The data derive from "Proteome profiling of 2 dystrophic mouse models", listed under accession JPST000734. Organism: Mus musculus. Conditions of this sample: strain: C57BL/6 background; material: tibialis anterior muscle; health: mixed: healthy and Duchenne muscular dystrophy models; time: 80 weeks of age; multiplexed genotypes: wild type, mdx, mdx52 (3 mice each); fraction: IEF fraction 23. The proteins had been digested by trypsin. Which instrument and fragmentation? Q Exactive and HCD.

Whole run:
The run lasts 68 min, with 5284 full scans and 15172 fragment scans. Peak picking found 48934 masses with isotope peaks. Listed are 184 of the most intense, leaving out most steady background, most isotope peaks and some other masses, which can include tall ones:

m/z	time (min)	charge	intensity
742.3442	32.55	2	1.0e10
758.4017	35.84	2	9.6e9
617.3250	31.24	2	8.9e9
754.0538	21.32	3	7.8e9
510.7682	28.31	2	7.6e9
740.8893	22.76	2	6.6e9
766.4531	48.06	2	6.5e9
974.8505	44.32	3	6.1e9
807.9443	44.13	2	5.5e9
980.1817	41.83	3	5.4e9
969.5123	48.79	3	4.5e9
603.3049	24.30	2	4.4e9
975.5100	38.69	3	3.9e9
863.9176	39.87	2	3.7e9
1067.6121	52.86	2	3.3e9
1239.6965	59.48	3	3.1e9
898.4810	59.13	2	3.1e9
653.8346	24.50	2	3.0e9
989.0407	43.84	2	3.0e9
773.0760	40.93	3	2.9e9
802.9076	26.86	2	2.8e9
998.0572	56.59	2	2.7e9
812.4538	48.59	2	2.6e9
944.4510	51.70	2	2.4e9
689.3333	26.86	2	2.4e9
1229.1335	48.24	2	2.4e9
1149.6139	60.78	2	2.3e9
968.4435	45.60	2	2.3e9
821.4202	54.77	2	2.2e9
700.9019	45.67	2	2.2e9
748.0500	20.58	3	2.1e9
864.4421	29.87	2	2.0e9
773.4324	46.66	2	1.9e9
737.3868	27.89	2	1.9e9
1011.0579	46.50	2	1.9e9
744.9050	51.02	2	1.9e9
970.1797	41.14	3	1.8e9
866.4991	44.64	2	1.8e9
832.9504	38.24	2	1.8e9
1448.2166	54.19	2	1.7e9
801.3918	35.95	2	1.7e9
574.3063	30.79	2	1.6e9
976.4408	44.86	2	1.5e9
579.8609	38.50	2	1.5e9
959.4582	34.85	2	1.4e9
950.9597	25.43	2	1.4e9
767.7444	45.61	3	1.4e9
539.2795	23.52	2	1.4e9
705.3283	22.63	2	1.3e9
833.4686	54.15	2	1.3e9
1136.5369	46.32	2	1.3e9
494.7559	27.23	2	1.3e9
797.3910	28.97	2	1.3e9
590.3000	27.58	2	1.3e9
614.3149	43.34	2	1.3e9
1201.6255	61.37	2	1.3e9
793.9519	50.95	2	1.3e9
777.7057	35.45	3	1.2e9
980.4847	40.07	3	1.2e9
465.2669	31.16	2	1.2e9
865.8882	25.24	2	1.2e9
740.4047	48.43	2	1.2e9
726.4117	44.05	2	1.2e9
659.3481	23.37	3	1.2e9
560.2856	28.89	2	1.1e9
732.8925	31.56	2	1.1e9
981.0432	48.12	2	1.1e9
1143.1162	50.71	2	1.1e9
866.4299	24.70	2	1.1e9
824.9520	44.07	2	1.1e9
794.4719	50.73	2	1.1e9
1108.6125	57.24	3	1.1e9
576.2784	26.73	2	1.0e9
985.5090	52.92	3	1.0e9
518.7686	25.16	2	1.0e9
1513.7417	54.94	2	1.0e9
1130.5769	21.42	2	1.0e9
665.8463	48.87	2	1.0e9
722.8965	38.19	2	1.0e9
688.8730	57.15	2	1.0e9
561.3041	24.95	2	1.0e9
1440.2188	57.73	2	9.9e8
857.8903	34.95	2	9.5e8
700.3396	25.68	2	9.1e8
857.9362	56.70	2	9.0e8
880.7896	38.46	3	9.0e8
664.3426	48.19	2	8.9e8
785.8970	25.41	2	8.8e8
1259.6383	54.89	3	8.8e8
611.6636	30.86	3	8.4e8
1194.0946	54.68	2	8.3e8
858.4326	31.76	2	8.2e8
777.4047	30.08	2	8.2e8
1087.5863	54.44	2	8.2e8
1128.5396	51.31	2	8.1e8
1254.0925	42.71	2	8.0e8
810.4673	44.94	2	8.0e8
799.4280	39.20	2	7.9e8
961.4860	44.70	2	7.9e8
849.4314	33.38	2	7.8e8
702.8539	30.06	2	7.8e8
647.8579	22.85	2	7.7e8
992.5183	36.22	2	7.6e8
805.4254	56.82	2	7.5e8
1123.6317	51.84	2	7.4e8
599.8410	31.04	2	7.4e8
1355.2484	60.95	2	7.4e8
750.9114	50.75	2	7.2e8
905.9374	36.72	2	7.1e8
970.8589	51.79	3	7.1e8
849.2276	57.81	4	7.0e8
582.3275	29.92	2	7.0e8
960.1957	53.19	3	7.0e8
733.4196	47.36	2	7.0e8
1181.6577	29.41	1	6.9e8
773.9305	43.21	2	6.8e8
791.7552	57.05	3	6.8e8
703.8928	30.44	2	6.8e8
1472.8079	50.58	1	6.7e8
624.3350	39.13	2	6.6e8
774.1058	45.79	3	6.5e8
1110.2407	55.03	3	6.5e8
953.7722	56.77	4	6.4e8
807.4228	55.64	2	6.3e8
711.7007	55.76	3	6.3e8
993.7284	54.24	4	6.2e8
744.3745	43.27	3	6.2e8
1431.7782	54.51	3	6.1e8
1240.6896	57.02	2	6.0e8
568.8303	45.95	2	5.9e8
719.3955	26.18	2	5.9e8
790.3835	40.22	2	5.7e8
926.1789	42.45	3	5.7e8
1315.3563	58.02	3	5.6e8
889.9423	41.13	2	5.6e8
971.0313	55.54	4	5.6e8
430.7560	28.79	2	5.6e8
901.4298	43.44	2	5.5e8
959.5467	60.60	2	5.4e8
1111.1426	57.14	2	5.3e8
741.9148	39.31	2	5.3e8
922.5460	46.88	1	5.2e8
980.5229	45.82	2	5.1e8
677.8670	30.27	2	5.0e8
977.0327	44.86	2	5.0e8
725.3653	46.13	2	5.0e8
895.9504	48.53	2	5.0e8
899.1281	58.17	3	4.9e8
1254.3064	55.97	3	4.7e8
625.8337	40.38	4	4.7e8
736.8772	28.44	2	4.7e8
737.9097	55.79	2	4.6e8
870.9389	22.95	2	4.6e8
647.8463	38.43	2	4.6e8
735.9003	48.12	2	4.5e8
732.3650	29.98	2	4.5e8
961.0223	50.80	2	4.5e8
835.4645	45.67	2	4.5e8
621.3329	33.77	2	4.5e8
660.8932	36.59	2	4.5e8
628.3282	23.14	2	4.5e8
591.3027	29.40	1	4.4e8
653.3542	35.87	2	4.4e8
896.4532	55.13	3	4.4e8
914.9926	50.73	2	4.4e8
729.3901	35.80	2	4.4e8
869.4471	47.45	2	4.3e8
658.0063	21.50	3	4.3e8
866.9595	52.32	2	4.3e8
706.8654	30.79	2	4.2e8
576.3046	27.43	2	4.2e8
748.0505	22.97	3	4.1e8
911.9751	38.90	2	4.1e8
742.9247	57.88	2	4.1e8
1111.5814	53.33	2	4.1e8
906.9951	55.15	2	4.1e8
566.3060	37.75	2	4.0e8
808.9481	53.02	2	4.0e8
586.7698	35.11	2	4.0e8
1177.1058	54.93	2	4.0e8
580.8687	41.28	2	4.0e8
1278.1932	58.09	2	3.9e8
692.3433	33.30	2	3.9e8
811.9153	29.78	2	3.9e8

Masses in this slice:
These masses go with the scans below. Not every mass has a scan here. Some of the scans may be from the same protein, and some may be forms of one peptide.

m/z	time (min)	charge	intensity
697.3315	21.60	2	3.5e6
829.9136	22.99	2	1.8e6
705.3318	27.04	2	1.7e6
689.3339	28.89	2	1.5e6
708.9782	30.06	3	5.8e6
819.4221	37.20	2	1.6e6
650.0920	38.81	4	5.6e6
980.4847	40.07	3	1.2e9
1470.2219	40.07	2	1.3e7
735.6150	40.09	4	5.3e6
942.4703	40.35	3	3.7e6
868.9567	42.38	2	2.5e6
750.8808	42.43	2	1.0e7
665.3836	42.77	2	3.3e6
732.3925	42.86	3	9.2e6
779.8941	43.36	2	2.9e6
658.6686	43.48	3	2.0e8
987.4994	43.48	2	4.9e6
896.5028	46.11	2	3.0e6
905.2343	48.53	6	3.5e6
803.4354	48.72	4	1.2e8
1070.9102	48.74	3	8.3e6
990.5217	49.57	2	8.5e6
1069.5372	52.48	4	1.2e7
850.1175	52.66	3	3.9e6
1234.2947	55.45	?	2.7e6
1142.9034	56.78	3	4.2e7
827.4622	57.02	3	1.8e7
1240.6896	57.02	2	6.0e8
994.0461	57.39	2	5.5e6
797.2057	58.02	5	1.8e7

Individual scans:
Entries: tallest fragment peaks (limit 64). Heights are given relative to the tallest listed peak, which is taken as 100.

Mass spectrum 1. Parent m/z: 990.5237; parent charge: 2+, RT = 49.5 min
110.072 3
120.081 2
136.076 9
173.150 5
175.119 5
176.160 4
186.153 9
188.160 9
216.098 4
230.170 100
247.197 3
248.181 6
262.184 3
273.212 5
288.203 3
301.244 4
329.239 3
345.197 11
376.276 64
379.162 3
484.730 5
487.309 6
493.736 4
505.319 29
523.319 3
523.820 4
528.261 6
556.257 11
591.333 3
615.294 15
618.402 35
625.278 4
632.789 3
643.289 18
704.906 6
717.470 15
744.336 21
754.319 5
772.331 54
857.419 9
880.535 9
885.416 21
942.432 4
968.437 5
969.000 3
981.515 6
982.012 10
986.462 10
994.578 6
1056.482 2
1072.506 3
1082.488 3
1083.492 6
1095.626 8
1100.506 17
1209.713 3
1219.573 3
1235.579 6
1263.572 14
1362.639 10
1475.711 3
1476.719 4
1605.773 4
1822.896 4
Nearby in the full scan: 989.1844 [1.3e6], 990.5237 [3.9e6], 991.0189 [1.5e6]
Assignment: [+229.1629]-DD[-18.0106]GGSEITNYVLEK[+229.1629], 0.85
Source protein: Titin (Ttn, A2ASS6)
Annotated peaks: 376.28 y1+; 505.32 y2+; 618.40 y3+; 717.47 y4+; 880.54 y5+; 994.58 y6+; 1095.63 y7+; 345.20 b1+; 556.26 b4+; 643.29 b5+; 772.33 b6+; 885.42 b7+; 986.46 b8+; 1100.51 b9+; 1263.57 b10+; 1362.64 b11+; 1475.71 b12+; 487.31 y2-H2O+; 625.28 b5-H2O+; 754.32 b6-H2O+; 1082.49 b9-H2O+; 528.26 a4+; 615.29 a5+; 744.34 a6+; 857.42 a7+; 1072.51 a9+; 1235.58 a10+; 981.52 precursor-H2O++; 982.01 precursor-NH3++; 216.10 int. TN; 379.16 int. TNY; 136.08 imm Y; 230.17 cleaved tag; 1476.72 b12+ iso1

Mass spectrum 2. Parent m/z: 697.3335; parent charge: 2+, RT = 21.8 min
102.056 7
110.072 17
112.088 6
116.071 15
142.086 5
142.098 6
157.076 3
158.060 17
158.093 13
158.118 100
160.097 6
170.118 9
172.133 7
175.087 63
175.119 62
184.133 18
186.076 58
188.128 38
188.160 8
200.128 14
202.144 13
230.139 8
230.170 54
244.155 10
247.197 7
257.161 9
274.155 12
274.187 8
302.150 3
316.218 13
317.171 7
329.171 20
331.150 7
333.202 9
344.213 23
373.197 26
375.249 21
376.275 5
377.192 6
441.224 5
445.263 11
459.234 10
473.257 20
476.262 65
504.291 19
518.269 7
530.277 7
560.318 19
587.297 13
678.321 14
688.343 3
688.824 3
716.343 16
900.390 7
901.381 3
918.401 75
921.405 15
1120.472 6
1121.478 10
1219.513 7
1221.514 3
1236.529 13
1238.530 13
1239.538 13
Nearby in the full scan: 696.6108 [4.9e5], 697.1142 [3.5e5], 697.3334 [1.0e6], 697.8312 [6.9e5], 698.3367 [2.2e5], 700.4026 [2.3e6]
Assignment: [+229.1629]-NEGGESDW[+15.9949]VR, 0.90
Source protein: Titin (Ttn, A2ASS6)
Annotated peaks: 175.12 y1+; 274.19 y2+; 476.26 y3+; 678.32 y5+; 921.41 y8+; 344.21 b1+; 473.26 b2+; 530.28 b3+; 587.30 b4+; 716.34 b5+; 918.40 b7+; 1120.47 b8+; 158.09 y1-NH3+; 257.16 y2-NH3+; 459.23 y3-NH3+; 331.15 y5-NH3++; 900.39 b7-H2O+; 901.38 b7-NH3+; 316.22 a1+; 445.26 a2+; 688.34 a5+; 688.82 precursor-NH3++; 102.06 imm E; 112.09 imm R-NH3; 230.17 cleaved tag

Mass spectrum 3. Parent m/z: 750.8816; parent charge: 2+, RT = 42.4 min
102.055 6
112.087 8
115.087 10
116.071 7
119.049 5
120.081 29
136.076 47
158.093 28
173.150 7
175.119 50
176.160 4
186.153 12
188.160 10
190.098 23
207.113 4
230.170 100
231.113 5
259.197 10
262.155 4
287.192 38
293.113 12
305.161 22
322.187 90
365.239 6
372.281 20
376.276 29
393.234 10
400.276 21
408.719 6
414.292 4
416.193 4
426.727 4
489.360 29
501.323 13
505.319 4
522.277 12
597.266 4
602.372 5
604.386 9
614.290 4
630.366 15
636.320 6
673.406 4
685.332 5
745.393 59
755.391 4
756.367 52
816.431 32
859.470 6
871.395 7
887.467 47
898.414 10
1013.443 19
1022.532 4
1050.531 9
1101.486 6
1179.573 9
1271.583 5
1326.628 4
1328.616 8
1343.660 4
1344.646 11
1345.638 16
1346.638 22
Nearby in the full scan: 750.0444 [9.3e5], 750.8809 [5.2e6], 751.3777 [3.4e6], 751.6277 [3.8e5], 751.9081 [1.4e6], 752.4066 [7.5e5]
Assignment: [+229.1629]-GLTEDAAYEFR, 0.99
Source protein: Titin (Ttn, A2ASS6)
Annotated peaks: 175.12 y1+; 322.19 y2+; 614.29 y4+; 685.33 y5+; 756.37 y6+; 871.40 y7+; 1101.49 y9+; 287.19 b1+; 400.28 b2+; 501.32 b3+; 630.37 b4+; 745.39 b5+; 816.43 b6+; 887.47 b7+; 1050.53 b8+; 1179.57 b9+; 158.09 y1-NH3+; 305.16 y2-NH3+; 597.27 y4-NH3+; 259.20 a1+; 372.28 a2+; 602.37 a4+; 859.47 a7+; 1022.53 a8+; 293.11 int. YE; 102.06 imm E; 112.09 imm R-NH3; 120.08 imm F; 136.08 imm Y; 230.17 cleaved tag

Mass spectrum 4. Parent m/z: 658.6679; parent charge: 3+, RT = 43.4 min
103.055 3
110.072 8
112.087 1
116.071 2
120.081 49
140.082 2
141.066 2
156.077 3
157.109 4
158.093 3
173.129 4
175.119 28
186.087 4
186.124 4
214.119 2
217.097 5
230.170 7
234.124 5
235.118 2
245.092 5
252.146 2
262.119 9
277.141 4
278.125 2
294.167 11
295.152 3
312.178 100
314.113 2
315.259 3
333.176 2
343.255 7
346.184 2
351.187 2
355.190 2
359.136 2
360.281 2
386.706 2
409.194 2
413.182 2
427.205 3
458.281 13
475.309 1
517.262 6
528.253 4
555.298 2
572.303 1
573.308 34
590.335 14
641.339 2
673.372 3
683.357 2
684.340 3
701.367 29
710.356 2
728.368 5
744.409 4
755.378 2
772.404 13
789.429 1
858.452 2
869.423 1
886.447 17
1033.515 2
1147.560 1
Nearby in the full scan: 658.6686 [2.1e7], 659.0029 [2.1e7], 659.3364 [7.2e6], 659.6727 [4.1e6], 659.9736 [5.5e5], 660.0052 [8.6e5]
Assignment: [+229.1629]-LDDQANFNVSLTN[+0.9840]HR, 0.99
Source protein: Titin (Ttn, A2ASS6)
Annotated peaks: 175.12 y1+; 312.18 y2+; 427.21 y3+; 528.25 y4+; 641.34 y5+; 728.37 y6+; 343.26 b1+; 458.28 b2+; 573.31 b3+; 701.37 b4+; 772.40 b5+; 886.45 b6+; 1033.52 b7+; 1147.56 b8+; 157.11 y1-H2O+; 158.09 y1-NH3+; 294.17 y2-H2O+; 295.15 y2-NH3+; 409.19 y3-H2O+; 710.36 y6-H2O+; 555.30 b3-H2O+; 683.36 b4-H2O+; 684.34 b4-NH3+; 755.38 b5-NH3+; 869.42 b6-NH3+; 315.26 a1+; 673.37 a4+; 744.41 a5+; 858.45 a6+; 186.09 int. AN; 186.12 int. NV-CO; 214.12 int. NV; 234.12 int. NF-CO; 262.12 int. NF; 110.07 imm H; 112.09 imm R-NH3; 120.08 imm F; 230.17 cleaved tag

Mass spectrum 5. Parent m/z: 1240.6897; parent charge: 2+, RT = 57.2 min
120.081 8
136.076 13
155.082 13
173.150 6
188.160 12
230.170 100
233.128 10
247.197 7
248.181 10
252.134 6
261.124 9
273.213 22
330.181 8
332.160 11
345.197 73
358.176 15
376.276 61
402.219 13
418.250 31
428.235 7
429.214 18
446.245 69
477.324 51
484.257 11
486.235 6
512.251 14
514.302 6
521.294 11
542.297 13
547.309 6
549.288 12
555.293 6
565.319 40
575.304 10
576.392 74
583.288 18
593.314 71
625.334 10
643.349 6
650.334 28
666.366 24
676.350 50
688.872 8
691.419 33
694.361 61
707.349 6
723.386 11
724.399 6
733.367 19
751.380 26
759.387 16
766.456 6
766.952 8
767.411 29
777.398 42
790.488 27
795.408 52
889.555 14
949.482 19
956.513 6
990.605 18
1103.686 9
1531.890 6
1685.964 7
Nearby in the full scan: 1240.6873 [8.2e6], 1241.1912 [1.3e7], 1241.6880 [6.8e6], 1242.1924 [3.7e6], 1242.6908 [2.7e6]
Assignment: [+229.1629]-DTFTTPGPPYALTVVDVTK[+229.1629], 0.99
Source protein: Titin (Ttn, A2ASS6)
Annotated peaks: 376.28 y1+; 477.32 y2+; 576.39 y3+; 691.42 y4+; 790.49 y5+; 889.56 y6+; 990.61 y7+; 1103.69 y8+; 1531.89 y12+; 766.46 y12++; 1685.96 y14+; 345.20 b1+; 446.25 b2+; 593.31 b3+; 694.36 b4+; 795.41 b5+; 949.48 b7+; 428.24 b2-H2O+; 575.30 b3-H2O+; 676.35 b4-H2O+; 777.40 b5-H2O+; 418.25 a2+; 565.32 a3+; 666.37 a4+; 767.41 a5+; 155.08 int. PG; 233.13 int. PY-CO; 252.13 int. PGP; 261.12 int. PY; 332.16 int. PYA; 358.18 int. PPY; 429.21 int. PPYA; 512.25 int. PGPPY; 542.30 int. PPYAL; 583.29 int. PGPPYA; 643.35 int. PPYALT; 120.08 imm F; 136.08 imm Y; 230.17 cleaved tag; 766.95 y12++ iso1

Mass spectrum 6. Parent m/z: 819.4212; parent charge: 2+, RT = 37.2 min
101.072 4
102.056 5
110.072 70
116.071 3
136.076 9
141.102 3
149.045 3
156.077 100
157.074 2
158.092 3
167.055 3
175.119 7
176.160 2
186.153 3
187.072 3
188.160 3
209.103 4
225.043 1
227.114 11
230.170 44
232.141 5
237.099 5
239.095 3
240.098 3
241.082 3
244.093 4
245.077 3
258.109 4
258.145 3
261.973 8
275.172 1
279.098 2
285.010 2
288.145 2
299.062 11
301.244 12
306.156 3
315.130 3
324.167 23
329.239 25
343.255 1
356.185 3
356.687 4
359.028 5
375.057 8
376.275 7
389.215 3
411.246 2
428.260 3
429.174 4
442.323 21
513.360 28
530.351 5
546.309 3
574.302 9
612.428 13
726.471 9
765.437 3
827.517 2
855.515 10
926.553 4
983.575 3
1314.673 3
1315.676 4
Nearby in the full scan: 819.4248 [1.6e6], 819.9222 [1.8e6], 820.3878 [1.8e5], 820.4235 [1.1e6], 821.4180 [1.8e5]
Assignment: [+229.1629]-VLAVNEAGESDPAH, 0.99
Source protein: Titin (Ttn, A2ASS6)
Annotated peaks: 156.08 y1+; 227.11 y2+; 324.17 y3+; 329.24 b1+; 442.32 b2+; 513.36 b3+; 612.43 b4+; 726.47 b5+; 855.52 b6+; 926.55 b7+; 983.58 b8+; 1314.67 b11+; 209.10 y2-H2O+; 306.16 y3-H2O+; 301.24 a1+; 827.52 a6+; 187.07 int. GE; 240.10 int. EAG-H2O; 244.09 int. NE; 258.11 int. EAG; 315.13 int. NEA; 102.06 imm E; 110.07 imm H; 230.17 cleaved tag; 1315.68 b11+ iso1

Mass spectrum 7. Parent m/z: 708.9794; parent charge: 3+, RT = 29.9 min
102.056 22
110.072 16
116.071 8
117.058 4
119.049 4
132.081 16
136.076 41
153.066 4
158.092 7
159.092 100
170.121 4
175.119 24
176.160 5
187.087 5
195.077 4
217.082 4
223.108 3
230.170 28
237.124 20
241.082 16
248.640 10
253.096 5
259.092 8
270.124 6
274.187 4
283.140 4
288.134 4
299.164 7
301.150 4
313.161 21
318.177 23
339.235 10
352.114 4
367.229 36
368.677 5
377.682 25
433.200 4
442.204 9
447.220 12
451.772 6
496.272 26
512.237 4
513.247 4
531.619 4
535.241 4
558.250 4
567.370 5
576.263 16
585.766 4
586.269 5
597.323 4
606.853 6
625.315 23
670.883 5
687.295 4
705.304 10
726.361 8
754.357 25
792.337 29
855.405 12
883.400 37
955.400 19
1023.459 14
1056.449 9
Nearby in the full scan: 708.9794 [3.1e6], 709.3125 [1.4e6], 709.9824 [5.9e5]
Assignment: [+229.1629]-HEEEEWTYSEEEE[+14.0157]R, 0.90
Source protein: Titin (Ttn, A2ASS6)
Annotated peaks: 175.12 y1+; 318.18 y2+; 447.22 y3+; 576.26 y4+; 705.30 y5+; 792.34 y6+; 955.40 y7+; 1056.45 y8+; 367.23 b1+; 496.27 b2+; 248.64 b2++; 625.32 b3+; 313.16 b3++; 754.36 b4+; 377.68 b4++; 883.40 b5+; 442.20 b5++; 535.24 b6++; 585.77 b7++; 158.09 y1-NH3+; 301.15 y2-NH3+; 558.25 y4-H2O+; 687.30 y5-H2O+; 368.68 b4-H2O++; 433.20 b5-H2O++; 339.24 a1+; 597.32 a3+; 726.36 a4+; 855.41 a5+; 217.08 int. SE; 241.08 int. EE-H2O; 259.09 int. EE; 270.12 int. WT-H2O; 288.13 int. WT; 102.06 imm E; 110.07 imm H; 136.08 imm Y; 159.09 imm W; 230.17 cleaved tag; 586.27 b7++ iso1

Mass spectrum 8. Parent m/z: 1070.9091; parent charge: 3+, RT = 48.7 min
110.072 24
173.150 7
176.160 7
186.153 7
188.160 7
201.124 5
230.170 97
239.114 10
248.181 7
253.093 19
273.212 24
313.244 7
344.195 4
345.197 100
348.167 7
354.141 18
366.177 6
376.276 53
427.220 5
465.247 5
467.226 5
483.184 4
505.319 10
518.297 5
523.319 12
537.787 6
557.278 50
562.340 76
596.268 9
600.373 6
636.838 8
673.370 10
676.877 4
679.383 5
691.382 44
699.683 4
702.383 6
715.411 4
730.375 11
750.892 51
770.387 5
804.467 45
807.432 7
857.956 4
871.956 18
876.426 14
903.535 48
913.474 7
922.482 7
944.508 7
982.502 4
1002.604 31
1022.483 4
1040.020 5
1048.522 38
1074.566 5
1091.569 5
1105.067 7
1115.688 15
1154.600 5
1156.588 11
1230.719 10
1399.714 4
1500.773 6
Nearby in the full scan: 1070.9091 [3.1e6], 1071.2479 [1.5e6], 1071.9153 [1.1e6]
Assignment: [+229.1629]-DPDC[+57.0215]K[+229.1629]PTIDLETHDIVVIEGEK[+229.1629], 0.99
Source protein: Titin (Ttn, A2ASS6)
Annotated peaks: 376.28 y1+; 505.32 y2+; 562.34 y3+; 691.38 y4+; 804.47 y5+; 903.54 y6+; 1002.60 y7+; 1115.69 y8+; 1230.72 y9+; 345.20 b1+; 557.28 b3+; 1074.57 b5+; 537.79 b5++; 636.84 b7++; 1500.77 b9+; 750.89 b9++; 807.43 b10++; 871.96 b11++; 922.48 b12++; 1048.52 b14++; 1105.07 b15++; 1154.60 b16++; 673.37 y4-H2O+; 982.50 b13-NH3++; 239.11 int. TH; 253.09 int. HD; 354.14 int. THD; 366.18 int. HDI; 427.22 int. PTID; 465.25 int. HDIV; 467.23 int. THDI; 483.18 int. ETHD; 518.30 int. C[+57.0215]K[+229.1629]; 730.38 int. PDC[+57.0215]K[+229.1629]; 110.07 imm H; 230.17 cleaved tag

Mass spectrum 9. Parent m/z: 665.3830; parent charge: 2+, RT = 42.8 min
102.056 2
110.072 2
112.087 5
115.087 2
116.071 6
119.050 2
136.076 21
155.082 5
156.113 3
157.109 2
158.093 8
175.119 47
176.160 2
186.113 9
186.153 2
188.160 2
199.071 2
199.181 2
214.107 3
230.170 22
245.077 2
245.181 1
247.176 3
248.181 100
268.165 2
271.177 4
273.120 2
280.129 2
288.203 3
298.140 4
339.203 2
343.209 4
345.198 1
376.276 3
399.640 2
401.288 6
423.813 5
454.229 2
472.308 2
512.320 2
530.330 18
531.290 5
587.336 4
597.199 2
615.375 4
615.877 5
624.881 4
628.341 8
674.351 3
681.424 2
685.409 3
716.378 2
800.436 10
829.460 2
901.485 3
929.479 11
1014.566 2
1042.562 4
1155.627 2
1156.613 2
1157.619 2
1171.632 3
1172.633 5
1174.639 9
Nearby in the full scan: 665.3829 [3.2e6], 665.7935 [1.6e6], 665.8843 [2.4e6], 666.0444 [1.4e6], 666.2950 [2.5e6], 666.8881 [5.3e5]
Assignment: [+229.1629]-INK[+100.0160]DELIR, 0.90
Source protein: Titin (Ttn, A2ASS6)
Annotated peaks: 175.12 y1+; 288.20 y2+; 401.29 y3+; 530.33 y4+; 685.41 b3+; 800.44 b4+; 929.48 b5+; 1042.56 b6+; 157.11 y1-H2O+; 158.09 y1-NH3+; 271.18 y2-NH3+; 512.32 y4-H2O+; 901.49 a5+; 1014.57 a6+; 102.06 imm E; 112.09 imm R-NH3; 230.17 cleaved tag

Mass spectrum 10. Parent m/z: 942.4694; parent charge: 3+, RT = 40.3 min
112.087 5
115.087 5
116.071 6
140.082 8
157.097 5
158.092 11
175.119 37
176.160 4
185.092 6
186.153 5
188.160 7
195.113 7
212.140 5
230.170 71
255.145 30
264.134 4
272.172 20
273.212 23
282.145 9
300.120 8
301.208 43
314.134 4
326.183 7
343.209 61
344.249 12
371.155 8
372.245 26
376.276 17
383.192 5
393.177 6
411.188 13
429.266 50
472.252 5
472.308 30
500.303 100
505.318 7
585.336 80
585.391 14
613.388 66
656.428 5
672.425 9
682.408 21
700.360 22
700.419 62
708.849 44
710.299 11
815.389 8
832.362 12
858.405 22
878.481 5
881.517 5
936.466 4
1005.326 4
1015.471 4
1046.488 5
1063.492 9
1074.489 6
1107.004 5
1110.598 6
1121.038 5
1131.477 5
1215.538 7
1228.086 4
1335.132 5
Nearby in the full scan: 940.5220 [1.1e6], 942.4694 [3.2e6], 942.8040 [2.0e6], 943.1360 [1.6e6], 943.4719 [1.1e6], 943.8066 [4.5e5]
Assignment: [+229.1629]-AAGAISPPSEPSDAITC[+57.0215]RDDLEAPR, 0.99
Source protein: Titin (Ttn, A2ASS6)
Annotated peaks: 175.12 y1+; 272.17 y2+; 343.21 y3+; 472.25 y4+; 585.34 y5+; 700.36 y6+; 815.39 y7+; 708.85 y12++; 858.41 y15++; 1063.49 y19++; 1107.00 y20++; 301.21 b1+; 372.25 b2+; 429.27 b3+; 500.30 b4+; 613.39 b5+; 700.42 b6+; 1110.60 b10+; 1121.04 b20++; 158.09 y1-NH3+; 255.15 y2-NH3+; 326.18 y3-NH3+; 1215.54 y10-NH3+; 682.41 b6-H2O+; 273.21 a1+; 344.25 a2+; 472.31 a4+; 585.39 a5+; 672.43 a6+; 936.47 precursor-H2O+++; 157.10 int. SP-CO; 185.09 int. SP; 195.11 int. PP; 264.13 int. SPP-H2O; 282.15 int. SPP; 300.12 int. PSD; 314.13 int. PSE; 371.16 int. PSDA; 411.19 int. PPSE; 112.09 imm R-NH3; 230.17 cleaved tag

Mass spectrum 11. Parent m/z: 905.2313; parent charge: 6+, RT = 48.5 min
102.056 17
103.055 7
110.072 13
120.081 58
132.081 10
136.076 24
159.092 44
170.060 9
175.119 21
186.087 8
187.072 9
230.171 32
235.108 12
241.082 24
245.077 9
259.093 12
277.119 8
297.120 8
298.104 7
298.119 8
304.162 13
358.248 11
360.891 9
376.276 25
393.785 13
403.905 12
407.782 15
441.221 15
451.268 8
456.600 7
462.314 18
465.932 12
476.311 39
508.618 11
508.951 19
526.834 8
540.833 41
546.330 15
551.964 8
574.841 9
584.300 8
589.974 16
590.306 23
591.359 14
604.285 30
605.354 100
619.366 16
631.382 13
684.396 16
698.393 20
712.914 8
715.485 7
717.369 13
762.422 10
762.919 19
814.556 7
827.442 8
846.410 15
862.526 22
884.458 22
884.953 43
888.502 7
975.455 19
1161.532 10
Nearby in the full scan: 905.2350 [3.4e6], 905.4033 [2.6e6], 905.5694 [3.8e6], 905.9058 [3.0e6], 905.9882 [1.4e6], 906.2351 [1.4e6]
Assignment: [+229.1629]-K[+229.1629]QVHEEWEEDFEEGQEYYEREEGYDEGEEEWEEIYHER, 0.90
Source protein: Titin (Ttn, A2ASS6)
Annotated peaks: 175.12 y1+; 304.16 y2+; 441.22 y3+; 604.29 y4+; 717.37 y5+; 846.41 y6+; 975.46 y7+; 1161.53 y8+; 715.49 b2+; 358.25 b2++; 814.56 b3+; 407.78 b3++; 476.31 b4++; 540.83 b5++; 360.89 b5+++; 605.35 b6++; 403.91 b6+++; 698.39 b7++; 465.93 b7+++; 762.92 b8++; 508.95 b8+++; 827.44 b9++; 551.96 b9+++; 884.95 b10++; 590.31 b10+++; 186.09 int. GQ; 187.07 int. EG; 241.08 int. EE-H2O; 245.08 int. ED; 259.09 int. EE; 277.12 int. FE; 102.06 imm E; 110.07 imm H; 120.08 imm F; 136.08 imm Y; 159.09 imm W; 230.17 cleaved tag

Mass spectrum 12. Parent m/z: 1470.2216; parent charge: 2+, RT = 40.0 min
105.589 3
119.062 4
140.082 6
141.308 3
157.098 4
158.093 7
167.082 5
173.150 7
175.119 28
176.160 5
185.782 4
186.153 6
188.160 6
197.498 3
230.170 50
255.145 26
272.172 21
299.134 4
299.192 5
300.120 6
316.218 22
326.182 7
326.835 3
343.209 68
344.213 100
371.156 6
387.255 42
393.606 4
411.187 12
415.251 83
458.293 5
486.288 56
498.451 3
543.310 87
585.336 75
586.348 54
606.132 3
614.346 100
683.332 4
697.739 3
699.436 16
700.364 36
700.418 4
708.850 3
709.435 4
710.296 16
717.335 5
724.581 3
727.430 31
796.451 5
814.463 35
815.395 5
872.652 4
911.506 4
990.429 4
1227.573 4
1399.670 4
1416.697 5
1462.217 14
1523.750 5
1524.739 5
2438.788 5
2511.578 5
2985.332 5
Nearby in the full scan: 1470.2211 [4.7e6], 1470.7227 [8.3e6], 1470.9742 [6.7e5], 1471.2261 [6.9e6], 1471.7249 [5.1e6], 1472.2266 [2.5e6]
Against scan 10, the neutral mass is about 114.04 Da heavier. Shared peaks include that scan's y1+, y2+, y3+, y5+, y6+ and y7+. Shifted by that mass: that scan's b1+ to 415.25 (b2+ here), b2+ to 486.29 (b3+ here), b3+ to 543.31 (b4+ here), b4+ to 614.35 (b5+ here), b5+ to 727.43 (b6+ here).
Assignment: [+229.1629]-NAAGAISPPSEPSDAITC[+57.0215]RDDLEAPR, 0.99
Source protein: Titin (Ttn, A2ASS6)
Annotated peaks: 175.12 y1+; 272.17 y2+; 343.21 y3+; 585.34 y5+; 700.36 y6+; 815.40 y7+; 1416.70 y12+; 1227.57 y23++; 344.21 b1+; 415.25 b2+; 486.29 b3+; 543.31 b4+; 614.35 b5+; 727.43 b6+; 814.46 b7+; 1523.75 b14+; 158.09 y1-NH3+; 255.15 y2-NH3+; 326.18 y3-NH3+; 683.33 y6-NH3+; 1399.67 y12-NH3+; 796.45 b7-H2O+; 316.22 a1+; 387.26 a2+; 458.29 a3+; 586.35 a5+; 699.44 a6+; 300.12 int. PSD; 371.16 int. PSDA; 411.19 int. PPSE; 230.17 cleaved tag

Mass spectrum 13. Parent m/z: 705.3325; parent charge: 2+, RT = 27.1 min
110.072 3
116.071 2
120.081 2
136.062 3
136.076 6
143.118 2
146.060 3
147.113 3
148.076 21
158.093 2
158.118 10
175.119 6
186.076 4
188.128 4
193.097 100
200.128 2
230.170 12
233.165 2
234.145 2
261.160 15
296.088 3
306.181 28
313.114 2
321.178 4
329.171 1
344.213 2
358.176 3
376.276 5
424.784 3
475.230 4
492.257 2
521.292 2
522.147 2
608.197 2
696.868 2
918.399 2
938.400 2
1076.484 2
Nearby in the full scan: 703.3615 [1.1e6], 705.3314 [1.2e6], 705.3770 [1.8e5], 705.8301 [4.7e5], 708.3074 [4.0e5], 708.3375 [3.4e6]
Assignment: [+229.1629]-NEGGESDW[+31.9898]VR, 0.35
Source protein: Titin (Ttn, A2ASS6), if the peptide is right
Annotated peaks: 175.12 y1+; 492.26 y3+; 344.21 b1+; 918.40 b7+; 158.09 y1-NH3+; 475.23 y3-NH3+; 230.17 cleaved tag

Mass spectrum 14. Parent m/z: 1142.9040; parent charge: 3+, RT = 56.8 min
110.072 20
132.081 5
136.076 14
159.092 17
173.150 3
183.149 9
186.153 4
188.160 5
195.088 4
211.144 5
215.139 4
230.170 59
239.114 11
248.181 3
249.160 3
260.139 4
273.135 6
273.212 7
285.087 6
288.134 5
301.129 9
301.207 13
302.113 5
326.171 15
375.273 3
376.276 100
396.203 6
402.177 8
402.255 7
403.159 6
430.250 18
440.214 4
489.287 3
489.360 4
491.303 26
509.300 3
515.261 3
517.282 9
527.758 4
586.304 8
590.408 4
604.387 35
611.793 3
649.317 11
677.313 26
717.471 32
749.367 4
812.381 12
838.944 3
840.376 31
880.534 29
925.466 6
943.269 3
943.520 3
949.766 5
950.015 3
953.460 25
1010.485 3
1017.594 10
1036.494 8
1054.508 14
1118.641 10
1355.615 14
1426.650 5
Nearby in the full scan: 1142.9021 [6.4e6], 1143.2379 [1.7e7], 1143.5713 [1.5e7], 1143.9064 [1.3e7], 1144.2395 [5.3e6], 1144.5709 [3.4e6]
Assignment: [+229.1629]-AESC[+57.0215]YLTWDAPLDNGGSEITHYIIDK[+229.1629], 0.99
Source protein: Titin (Ttn, A2ASS6)
Annotated peaks: 376.28 y1+; 491.30 y2+; 604.39 y3+; 717.47 y4+; 880.53 y5+; 1017.59 y6+; 509.30 y6++; 1118.64 y7+; 301.21 b1+; 430.25 b2+; 517.28 b3+; 677.31 b4+; 840.38 b5+; 953.46 b6+; 1054.51 b7+; 1355.62 b9+; 1426.65 b10+; 1036.49 b7-H2O+; 273.21 a1+; 402.26 a2+; 489.29 a3+; 649.32 a4+; 812.38 a5+; 925.47 a6+; 183.15 int. PL-CO; 211.14 int. PL; 215.14 int. LT; 239.11 int. TH; 260.14 int. TW-CO; 273.14 int. HY-CO; 288.13 int. TW; 301.13 int. HY; 302.11 int. WD; 326.17 int. PLD; 402.18 int. THY; 403.16 int. TWD; 440.21 int. PLDN; 515.26 int. ITHY; 110.07 imm H; 136.08 imm Y; 159.09 imm W; 230.17 cleaved tag

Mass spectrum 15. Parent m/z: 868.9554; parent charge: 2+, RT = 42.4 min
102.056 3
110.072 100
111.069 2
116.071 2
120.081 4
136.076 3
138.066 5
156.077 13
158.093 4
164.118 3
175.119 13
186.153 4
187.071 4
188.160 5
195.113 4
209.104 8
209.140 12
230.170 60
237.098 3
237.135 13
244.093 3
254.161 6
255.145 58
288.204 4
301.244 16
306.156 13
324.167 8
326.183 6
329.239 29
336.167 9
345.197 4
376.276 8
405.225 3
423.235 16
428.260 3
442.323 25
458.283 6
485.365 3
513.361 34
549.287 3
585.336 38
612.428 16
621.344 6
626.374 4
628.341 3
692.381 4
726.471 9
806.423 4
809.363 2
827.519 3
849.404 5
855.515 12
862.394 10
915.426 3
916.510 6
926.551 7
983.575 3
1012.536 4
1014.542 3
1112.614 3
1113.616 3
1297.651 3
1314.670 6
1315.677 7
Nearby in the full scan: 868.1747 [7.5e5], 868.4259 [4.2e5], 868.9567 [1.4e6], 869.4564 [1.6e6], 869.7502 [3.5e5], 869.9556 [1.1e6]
Compared with scan 6, this peptide measures about 99.07 Da heavier. Recurring here: that scan's b2+, b3+, b4+, b5+, b6+, b7+, b8+ and b11+. Shifted by that mass: that scan's y1+ to 255.15 (y2+ here), y2+ to 326.18 (y3+ here), y3+ to 423.24 (y4+ here).
Assignment: [+229.1629]-VLAVNEAGESDPAHV, 0.99
Source protein: Titin (Ttn, A2ASS6)
Annotated peaks: 255.15 y2+; 326.18 y3+; 423.24 y4+; 329.24 b1+; 442.32 b2+; 513.36 b3+; 612.43 b4+; 726.47 b5+; 855.52 b6+; 926.55 b7+; 983.58 b8+; 1112.61 b9+; 1314.67 b11+; 237.14 y2-H2O+; 405.23 y4-H2O+; 1297.65 b11-NH3+; 301.24 a1+; 485.37 a3+; 827.52 a6+; 187.07 int. GE; 209.10 int. AH; 244.09 int. NE; 306.16 int. PAH; 102.06 imm E; 110.07 imm H; 230.17 cleaved tag; 1113.62 b9+ iso1; 1315.68 b11+ iso1

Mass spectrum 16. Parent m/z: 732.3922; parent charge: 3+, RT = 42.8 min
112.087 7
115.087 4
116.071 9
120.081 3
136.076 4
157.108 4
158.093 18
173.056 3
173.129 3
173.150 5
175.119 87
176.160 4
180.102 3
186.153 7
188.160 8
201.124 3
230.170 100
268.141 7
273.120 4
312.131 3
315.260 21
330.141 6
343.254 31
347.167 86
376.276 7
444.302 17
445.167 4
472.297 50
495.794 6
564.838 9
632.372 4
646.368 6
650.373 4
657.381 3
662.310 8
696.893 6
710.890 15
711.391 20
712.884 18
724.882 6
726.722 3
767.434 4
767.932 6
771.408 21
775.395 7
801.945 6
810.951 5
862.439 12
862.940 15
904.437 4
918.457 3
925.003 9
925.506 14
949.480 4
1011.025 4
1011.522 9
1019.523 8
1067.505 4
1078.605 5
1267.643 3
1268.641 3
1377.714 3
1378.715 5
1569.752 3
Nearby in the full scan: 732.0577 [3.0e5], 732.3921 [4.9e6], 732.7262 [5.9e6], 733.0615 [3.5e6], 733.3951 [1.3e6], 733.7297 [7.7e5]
Assignment: [+229.1629]-LEPSN[+0.9840]K[+229.1629]YEISIDGDR, 0.98
Source protein: Titin (Ttn, A2ASS6)
Annotated peaks: 175.12 y1+; 347.17 y3+; 662.31 y6+; 775.40 y7+; 904.44 y8+; 1067.51 y9+; 712.88 y10++; 862.44 y13++; 343.25 b1+; 472.30 b2+; 771.41 b5+; 564.84 b6++; 646.37 b7++; 710.89 b8++; 767.43 b9++; 810.95 b10++; 925.00 b12++; 1011.03 b14++; 157.11 y1-H2O+; 158.09 y1-NH3+; 273.12 y2-NH3+; 330.14 y3-NH3+; 445.17 y4-NH3+; 801.95 b10-H2O++; 315.26 a1+; 444.30 a2+; 726.72 precursor-NH3+++; 173.06 int. DG; 173.13 int. IS-CO; 201.12 int. IS; 650.37 int. K[+229.1629]YE; 657.38 int. PSN[+0.9840]K[+229.1629]; 949.48 int. PSN[+0.9840]K[+229.1629]YE; 112.09 imm R-NH3; 136.08 imm Y; 230.17 cleaved tag; 711.39 b8++ iso1; 767.93 b9++ iso1; 862.94 y13++ iso1; 925.51 b12++ iso1; 1011.52 b14++ iso1

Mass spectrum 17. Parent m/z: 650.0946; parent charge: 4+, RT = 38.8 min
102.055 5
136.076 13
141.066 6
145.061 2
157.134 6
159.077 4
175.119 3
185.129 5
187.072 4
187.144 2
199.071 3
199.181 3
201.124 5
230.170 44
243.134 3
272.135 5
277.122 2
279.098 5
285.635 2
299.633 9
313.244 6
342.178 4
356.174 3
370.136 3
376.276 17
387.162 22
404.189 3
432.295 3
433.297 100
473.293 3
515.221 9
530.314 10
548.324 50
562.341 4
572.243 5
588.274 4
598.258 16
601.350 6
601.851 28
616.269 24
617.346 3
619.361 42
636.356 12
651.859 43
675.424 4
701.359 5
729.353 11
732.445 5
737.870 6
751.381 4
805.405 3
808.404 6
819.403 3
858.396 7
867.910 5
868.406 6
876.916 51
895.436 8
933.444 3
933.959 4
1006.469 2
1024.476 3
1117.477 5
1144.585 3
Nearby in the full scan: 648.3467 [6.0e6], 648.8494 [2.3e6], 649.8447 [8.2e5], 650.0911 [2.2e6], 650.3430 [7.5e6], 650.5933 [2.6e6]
Assignment: RDDQTLESGDK[+229.1629]YDIIADGK[+229.1629], 0.99
Source protein: Titin (Ttn, A2ASS6)
Annotated peaks: 376.28 y1+; 433.30 y2+; 548.32 y3+; 619.36 y4+; 732.45 y5+; 272.14 b2+; 387.16 b3+; 515.22 b4+; 616.27 b5+; 729.35 b6+; 858.40 b7+; 1117.48 b10+; 737.87 b11++; 819.40 b12++; 876.92 b13++; 530.31 y3-H2O+; 601.35 y4-H2O+; 370.14 b3-NH3+; 598.26 b5-H2O+; 299.63 b5-H2O++; 356.17 b6-H2O++; 867.91 b13-H2O++; 868.41 b13-NH3++; 588.27 a5+; 701.36 a6+; 145.06 int. SG; 157.13 int. IA-CO; 159.08 int. AD-CO; 185.13 int. IA; 187.07 int. AD; 243.13 int. LE; 279.10 int. YD; 473.29 int. DK[+229.1629]; 617.35 int. SGDK[+229.1629]; 636.36 int. DK[+229.1629]Y; 751.38 int. DK[+229.1629]YD; 102.06 imm E; 136.08 imm Y; 230.17 cleaved tag

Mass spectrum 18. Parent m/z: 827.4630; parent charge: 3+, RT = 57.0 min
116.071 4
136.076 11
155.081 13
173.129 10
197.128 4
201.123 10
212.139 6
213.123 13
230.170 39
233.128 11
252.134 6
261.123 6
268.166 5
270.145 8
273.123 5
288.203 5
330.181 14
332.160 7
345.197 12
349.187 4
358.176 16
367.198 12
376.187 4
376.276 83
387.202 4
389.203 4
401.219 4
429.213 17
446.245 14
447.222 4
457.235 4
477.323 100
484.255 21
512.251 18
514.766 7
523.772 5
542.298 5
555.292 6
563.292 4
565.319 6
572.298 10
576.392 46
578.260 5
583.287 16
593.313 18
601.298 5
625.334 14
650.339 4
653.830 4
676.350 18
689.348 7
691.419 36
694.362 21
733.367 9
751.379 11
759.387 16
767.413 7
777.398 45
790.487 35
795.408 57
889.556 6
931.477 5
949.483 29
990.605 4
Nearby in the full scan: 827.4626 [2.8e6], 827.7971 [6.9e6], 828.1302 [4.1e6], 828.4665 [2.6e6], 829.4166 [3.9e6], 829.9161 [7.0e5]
The same neutral mass as scan 5, at another charge and at about the same time. Recurring here: scan 5's b7+, y1+, y2+, y3+, y4+, y5+, y6+ and y7+.
Assignment: [+229.1629]-DTFTTPGPPYALTVVDVTK[+229.1629], 0.99
Source protein: Titin (Ttn, A2ASS6)
Annotated peaks: 376.28 y1+; 477.32 y2+; 576.39 y3+; 691.42 y4+; 790.49 y5+; 889.56 y6+; 990.61 y7+; 345.20 b1+; 446.25 b2+; 593.31 b3+; 694.36 b4+; 795.41 b5+; 949.48 b7+; 676.35 b4-H2O+; 777.40 b5-H2O+; 931.48 b7-H2O+; 565.32 a3+; 767.41 a5+; 155.08 int. PG; 173.13 int. TV-CO; 201.12 int. TV; 233.13 int. PY-CO; 252.13 int. PGP; 261.12 int. PY; 332.16 int. PYA; 349.19 int. PGPP; 358.18 int. PPY; 429.21 int. PPYA; 447.22 int. FTTP; 512.25 int. PGPPY; 542.30 int. PPYAL; 583.29 int. PGPPYA; 136.08 imm Y; 230.17 cleaved tag

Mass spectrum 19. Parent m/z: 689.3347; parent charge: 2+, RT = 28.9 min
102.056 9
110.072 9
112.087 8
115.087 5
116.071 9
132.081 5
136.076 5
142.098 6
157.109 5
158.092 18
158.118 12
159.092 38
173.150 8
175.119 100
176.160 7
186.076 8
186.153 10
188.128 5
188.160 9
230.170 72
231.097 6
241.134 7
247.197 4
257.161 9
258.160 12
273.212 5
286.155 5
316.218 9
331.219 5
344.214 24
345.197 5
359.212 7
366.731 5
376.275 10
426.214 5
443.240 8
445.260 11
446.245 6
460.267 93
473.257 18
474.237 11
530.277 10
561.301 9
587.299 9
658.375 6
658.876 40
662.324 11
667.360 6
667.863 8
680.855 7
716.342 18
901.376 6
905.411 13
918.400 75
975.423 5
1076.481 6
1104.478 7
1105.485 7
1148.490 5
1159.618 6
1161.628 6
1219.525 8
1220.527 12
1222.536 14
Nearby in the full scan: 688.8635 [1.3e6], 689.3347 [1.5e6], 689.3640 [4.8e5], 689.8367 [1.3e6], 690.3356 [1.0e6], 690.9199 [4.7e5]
Against scan 2, the neutral mass is about 16.00 Da lighter. Shared peaks include that scan's b1+, b2+, b3+, b4+, b5+, b7+ and y1+. Moved by the same mass: that scan's b8+ to 1104.48, y3+ to 460.27, y5+ to 662.32, y8+ to 905.41.
Assignment: [+229.1629]-NEGGESDWVR, 0.99
Source protein: Titin (Ttn, A2ASS6)
Annotated peaks: 175.12 y1+; 460.27 y3+; 662.32 y5+; 905.41 y8+; 344.21 b1+; 473.26 b2+; 530.28 b3+; 587.30 b4+; 716.34 b5+; 918.40 b7+; 1104.48 b8+; 157.11 y1-H2O+; 158.09 y1-NH3+; 257.16 y2-NH3+; 443.24 y3-NH3+; 901.38 b7-NH3+; 316.22 a1+; 445.26 a2+; 1076.48 a8+; 258.16 int. WV-CO; 286.16 int. WV; 102.06 imm E; 112.09 imm R-NH3; 159.09 imm W; 230.17 cleaved tag; 1105.49 b8+ iso1

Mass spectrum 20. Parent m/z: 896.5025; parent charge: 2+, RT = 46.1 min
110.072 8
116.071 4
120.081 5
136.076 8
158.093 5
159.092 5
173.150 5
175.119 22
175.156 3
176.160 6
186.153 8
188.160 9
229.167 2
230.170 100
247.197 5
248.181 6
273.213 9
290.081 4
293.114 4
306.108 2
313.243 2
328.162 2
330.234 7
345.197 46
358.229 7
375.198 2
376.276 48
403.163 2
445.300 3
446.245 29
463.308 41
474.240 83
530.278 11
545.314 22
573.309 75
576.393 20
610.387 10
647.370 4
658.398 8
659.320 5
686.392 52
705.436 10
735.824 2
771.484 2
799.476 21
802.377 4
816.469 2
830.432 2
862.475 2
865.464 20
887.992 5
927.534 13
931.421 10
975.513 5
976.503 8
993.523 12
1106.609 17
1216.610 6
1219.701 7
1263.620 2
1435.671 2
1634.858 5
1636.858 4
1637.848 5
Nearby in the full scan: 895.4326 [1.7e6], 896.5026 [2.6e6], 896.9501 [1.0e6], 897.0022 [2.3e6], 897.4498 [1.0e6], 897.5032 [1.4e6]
Assignment: [+229.1629]-DEVILQC[+57.0215]EISK[+229.1629], 0.99
Source protein: Titin (Ttn, A2ASS6)
Annotated peaks: 376.28 y1+; 463.31 y2+; 576.39 y3+; 705.44 y4+; 865.46 y5+; 993.52 y6+; 1106.61 y7+; 1219.70 y8+; 345.20 b1+; 474.24 b2+; 573.31 b3+; 686.39 b4+; 799.48 b5+; 927.53 b6+; 1216.61 b8+; 445.30 y2-H2O+; 975.51 y6-H2O+; 976.50 y6-NH3+; 446.25 a2+; 545.31 a3+; 658.40 a4+; 771.48 a5+; 887.99 precursor-NH3++; 290.08 int. C[+57.0215]E; 403.16 int. C[+57.0215]EI; 230.17 cleaved tag

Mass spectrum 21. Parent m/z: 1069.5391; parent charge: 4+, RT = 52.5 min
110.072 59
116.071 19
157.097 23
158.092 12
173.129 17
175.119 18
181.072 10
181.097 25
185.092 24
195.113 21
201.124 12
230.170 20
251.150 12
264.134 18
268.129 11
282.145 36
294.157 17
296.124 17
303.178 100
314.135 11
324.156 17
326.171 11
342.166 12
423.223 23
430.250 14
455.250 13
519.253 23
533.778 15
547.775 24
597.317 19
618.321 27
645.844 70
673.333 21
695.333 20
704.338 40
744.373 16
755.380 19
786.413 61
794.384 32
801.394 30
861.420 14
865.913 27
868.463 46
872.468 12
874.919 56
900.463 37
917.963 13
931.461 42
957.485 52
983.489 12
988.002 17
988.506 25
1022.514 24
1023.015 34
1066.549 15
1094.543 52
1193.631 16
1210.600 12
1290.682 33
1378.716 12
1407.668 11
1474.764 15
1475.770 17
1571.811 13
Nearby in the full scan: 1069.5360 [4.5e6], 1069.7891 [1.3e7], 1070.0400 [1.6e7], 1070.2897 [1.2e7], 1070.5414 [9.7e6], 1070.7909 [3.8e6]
Assignment: [+229.1629]-AENEAGVGHPSEPTE[+14.0157]ILSIEDPTSPPSPPLDLHVTDAGR, 0.85
Source protein: Titin (Ttn, A2ASS6)
Annotated peaks: 175.12 y1+; 303.18 y3+; 519.25 y5+; 618.32 y6+; 755.38 y7+; 868.46 y8+; 983.49 y9+; 1193.63 y11+; 597.32 y11++; 1290.68 y12+; 645.84 y12++; 1474.76 y14+; 1571.81 y15+; 786.41 y15++; 430.25 b2+; 673.33 b4+; 744.37 b5+; 801.39 b6+; 900.46 b7+; 957.49 b8+; 1094.54 b9+; 547.78 b9++; 1407.67 b12+; 704.34 b12++; 874.92 b15++; 931.46 b16++; 988.00 b17++; 158.09 y1-NH3+; 695.33 b12-H2O++; 794.38 b14-H2O++; 865.91 b15-H2O++; 1022.51 b18-H2O++; 872.47 a7+; 1066.55 a9+; 157.10 int. GV; 173.13 int. LS-CO; 185.09 int. PS; 195.11 int. PP; 201.12 int. LS; 251.15 int. LH; 264.13 int. SPP-H2O; 282.15 int. SPP; 294.16 int. VGH; 296.12 int. PSE-H2O; 314.14 int. PSE; 324.16 int. PTE[+14.0157]-H2O; 326.17 int. PLD; 342.17 int. PTE[+14.0157]; 423.22 int. PPLD; 455.25 int. PTE[+14.0157]I; 110.07 imm H; 230.17 cleaved tag; 988.51 b17++ iso1; 1023.02 b18-H2O++ iso1; 1475.77 y14+ iso1

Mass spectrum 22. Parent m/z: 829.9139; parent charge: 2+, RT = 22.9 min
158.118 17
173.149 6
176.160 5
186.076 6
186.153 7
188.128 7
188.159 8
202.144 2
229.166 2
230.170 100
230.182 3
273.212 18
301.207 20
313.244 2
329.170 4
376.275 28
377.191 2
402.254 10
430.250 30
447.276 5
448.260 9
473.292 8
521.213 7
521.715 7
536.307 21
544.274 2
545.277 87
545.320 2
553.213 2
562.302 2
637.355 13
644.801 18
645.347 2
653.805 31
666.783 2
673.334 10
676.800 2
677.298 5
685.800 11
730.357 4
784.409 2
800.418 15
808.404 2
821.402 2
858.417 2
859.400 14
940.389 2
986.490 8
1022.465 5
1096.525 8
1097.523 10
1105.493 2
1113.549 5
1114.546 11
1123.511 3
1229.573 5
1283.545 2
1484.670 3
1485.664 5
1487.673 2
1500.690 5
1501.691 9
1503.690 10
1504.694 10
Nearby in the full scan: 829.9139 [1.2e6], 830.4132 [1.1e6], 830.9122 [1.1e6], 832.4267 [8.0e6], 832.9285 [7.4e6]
Assignment: [+229.1629]-AEDQGQ[+0.9840]YTC[+57.0215]K[+229.1629], 0.90
Source protein: Titin (Ttn, A2ASS6)
Annotated peaks: 376.28 y1+; 536.31 y2+; 637.36 y3+; 800.42 y4+; 986.49 y6+; 1114.55 y7+; 1229.57 y8+; 301.21 b1+; 430.25 b2+; 545.28 b3+; 673.33 b4+; 730.36 b5+; 859.40 b6+; 1022.47 b7+; 1123.51 b8+; 1283.55 b9+; 1096.53 y7-H2O+; 1097.52 y7-NH3+; 1105.49 b8-H2O+; 273.21 a1+; 402.25 a2+; 821.40 precursor-NH3++; 230.17 cleaved tag

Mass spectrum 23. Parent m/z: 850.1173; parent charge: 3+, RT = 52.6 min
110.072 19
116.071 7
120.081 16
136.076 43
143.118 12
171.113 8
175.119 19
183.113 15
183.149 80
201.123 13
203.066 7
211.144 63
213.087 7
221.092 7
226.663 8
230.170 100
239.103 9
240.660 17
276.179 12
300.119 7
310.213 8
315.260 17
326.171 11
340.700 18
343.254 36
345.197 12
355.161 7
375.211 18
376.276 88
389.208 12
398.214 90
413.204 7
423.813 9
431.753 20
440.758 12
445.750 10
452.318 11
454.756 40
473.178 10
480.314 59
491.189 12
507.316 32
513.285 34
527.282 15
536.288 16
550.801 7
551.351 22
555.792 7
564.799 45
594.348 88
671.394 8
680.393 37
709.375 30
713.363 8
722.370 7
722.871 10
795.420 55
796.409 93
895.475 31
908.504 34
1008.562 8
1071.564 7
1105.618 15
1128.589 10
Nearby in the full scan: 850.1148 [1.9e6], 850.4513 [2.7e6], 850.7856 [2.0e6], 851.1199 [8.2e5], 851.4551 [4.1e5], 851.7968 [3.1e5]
Assignment: [+229.1629]-IHAEN[+0.9840]LYGISDPLVSDSMK[+229.1629], 0.99
Source protein: Titin (Ttn, A2ASS6)
Annotated peaks: 376.28 y1+; 507.32 y2+; 594.35 y3+; 709.38 y4+; 796.41 y5+; 895.48 y6+; 1008.56 y7+; 1105.62 y8+; 343.25 b1+; 480.31 b2+; 240.66 b2++; 551.35 b3+; 276.18 b3++; 680.39 b4+; 340.70 b4++; 795.42 b5+; 398.21 b5++; 908.50 b6+; 454.76 b6++; 1071.56 b7+; 536.29 b7++; 1128.59 b8+; 564.80 b8++; 722.37 b11++; 389.21 b5-H2O++; 445.75 b6-H2O++; 527.28 b7-H2O++; 555.79 b8-H2O++; 713.36 b11-H2O++; 315.26 a1+; 452.32 a2+; 143.12 int. GI-CO; 171.11 int. GI; 183.11 int. IS-H2O; 183.15 int. PL-CO; 201.12 int. IS; 203.07 int. SD; 211.14 int. PL; 213.09 int. DP; 221.09 int. YG; 300.12 int. SDP; 310.21 int. PLV; 326.17 int. DPL; 413.20 int. ISDP; 110.07 imm H; 136.08 imm Y; 230.17 cleaved tag; 722.87 b11++ iso1

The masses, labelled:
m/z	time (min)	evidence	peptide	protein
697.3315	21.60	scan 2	[+229.1629]-NEGGESDW[+15.9949]VR	Ttn
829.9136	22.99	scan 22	[+229.1629]-AEDQGQ[+0.9840]YTC[+57.0215]K[+229.1629]	Ttn
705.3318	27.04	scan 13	[+229.1629]-NEGGESDW[+31.9898]VR (only a guess)	Ttn, if the peptide is right
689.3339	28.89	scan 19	[+229.1629]-NEGGESDWVR	Ttn
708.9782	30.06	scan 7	[+229.1629]-HEEEEWTYSEEEE[+14.0157]R	Ttn
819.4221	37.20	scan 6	[+229.1629]-VLAVNEAGESDPAH	Ttn
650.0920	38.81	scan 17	RDDQTLESGDK[+229.1629]YDIIADGK[+229.1629]	Ttn
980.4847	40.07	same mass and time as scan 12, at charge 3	[+229.1629]-NAAGAISPPSEPSDAITC[+57.0215]RDDLEAPR	Ttn
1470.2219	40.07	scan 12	[+229.1629]-NAAGAISPPSEPSDAITC[+57.0215]RDDLEAPR	Ttn
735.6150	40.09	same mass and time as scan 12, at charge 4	[+229.1629]-NAAGAISPPSEPSDAITC[+57.0215]RDDLEAPR	Ttn
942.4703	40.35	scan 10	[+229.1629]-AAGAISPPSEPSDAITC[+57.0215]RDDLEAPR	Ttn
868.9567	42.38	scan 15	[+229.1629]-VLAVNEAGESDPAHV	Ttn
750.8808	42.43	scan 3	[+229.1629]-GLTEDAAYEFR	Ttn
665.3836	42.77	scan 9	[+229.1629]-INK[+100.0160]DELIR	Ttn
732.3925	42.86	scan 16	[+229.1629]-LEPSN[+0.9840]K[+229.1629]YEISIDGDR	Ttn
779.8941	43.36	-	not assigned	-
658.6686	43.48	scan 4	[+229.1629]-LDDQANFNVSLTN[+0.9840]HR	Ttn
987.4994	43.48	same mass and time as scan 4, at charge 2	[+229.1629]-LDDQANFNVSLTN[+0.9840]HR	Ttn
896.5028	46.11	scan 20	[+229.1629]-DEVILQC[+57.0215]EISK[+229.1629]	Ttn
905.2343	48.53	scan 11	[+229.1629]-K[+229.1629]QVHEEWEEDFEEGQEYYEREEGYDEGEEEWEEIYHER	Ttn
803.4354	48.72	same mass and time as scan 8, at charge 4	[+229.1629]-DPDC[+57.0215]K[+229.1629]PTIDLETHDIVVIEGEK[+229.1629]	Ttn
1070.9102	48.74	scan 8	[+229.1629]-DPDC[+57.0215]K[+229.1629]PTIDLETHDIVVIEGEK[+229.1629]	Ttn
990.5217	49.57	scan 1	[+229.1629]-DD[-18.0106]GGSEITNYVLEK[+229.1629]	Ttn
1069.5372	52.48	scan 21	[+229.1629]-AENEAGVGHPSEPTE[+14.0157]ILSIEDPTSPPSPPLDLHVTDAGR	Ttn
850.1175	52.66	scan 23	[+229.1629]-IHAEN[+0.9840]LYGISDPLVSDSMK[+229.1629]	Ttn
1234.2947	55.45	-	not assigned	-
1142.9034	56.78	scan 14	[+229.1629]-AESC[+57.0215]YLTWDAPLDNGGSEITHYIIDK[+229.1629]	Ttn
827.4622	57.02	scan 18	[+229.1629]-DTFTTPGPPYALTVVDVTK[+229.1629]	Ttn
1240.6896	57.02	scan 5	[+229.1629]-DTFTTPGPPYALTVVDVTK[+229.1629]	Ttn
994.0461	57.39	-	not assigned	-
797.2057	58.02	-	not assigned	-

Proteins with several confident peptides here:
- Scans 1, 2, 3, 4, 5, 6, 7, 8, 9, 10, 11, 12, 14, 15, 16, 17, 18, 19, 20, 21, 22 and 23: 20 peptides of Titin (Ttn, A2ASS6). These scans cover residues 9585-9599, 9696-9705, 9997-10034, 10369-10382, 13822-13832, 14375-14393, 14492-14506, 15968-15986, 16049-16087, 16171-16192, 17300-17325, 18775-18793, 18978-18992, 19642-19649, 19968-19977, 21891-21904, 23209-23219 and 23224-23249 of its 35213 residues. Scan 13 may belong here too.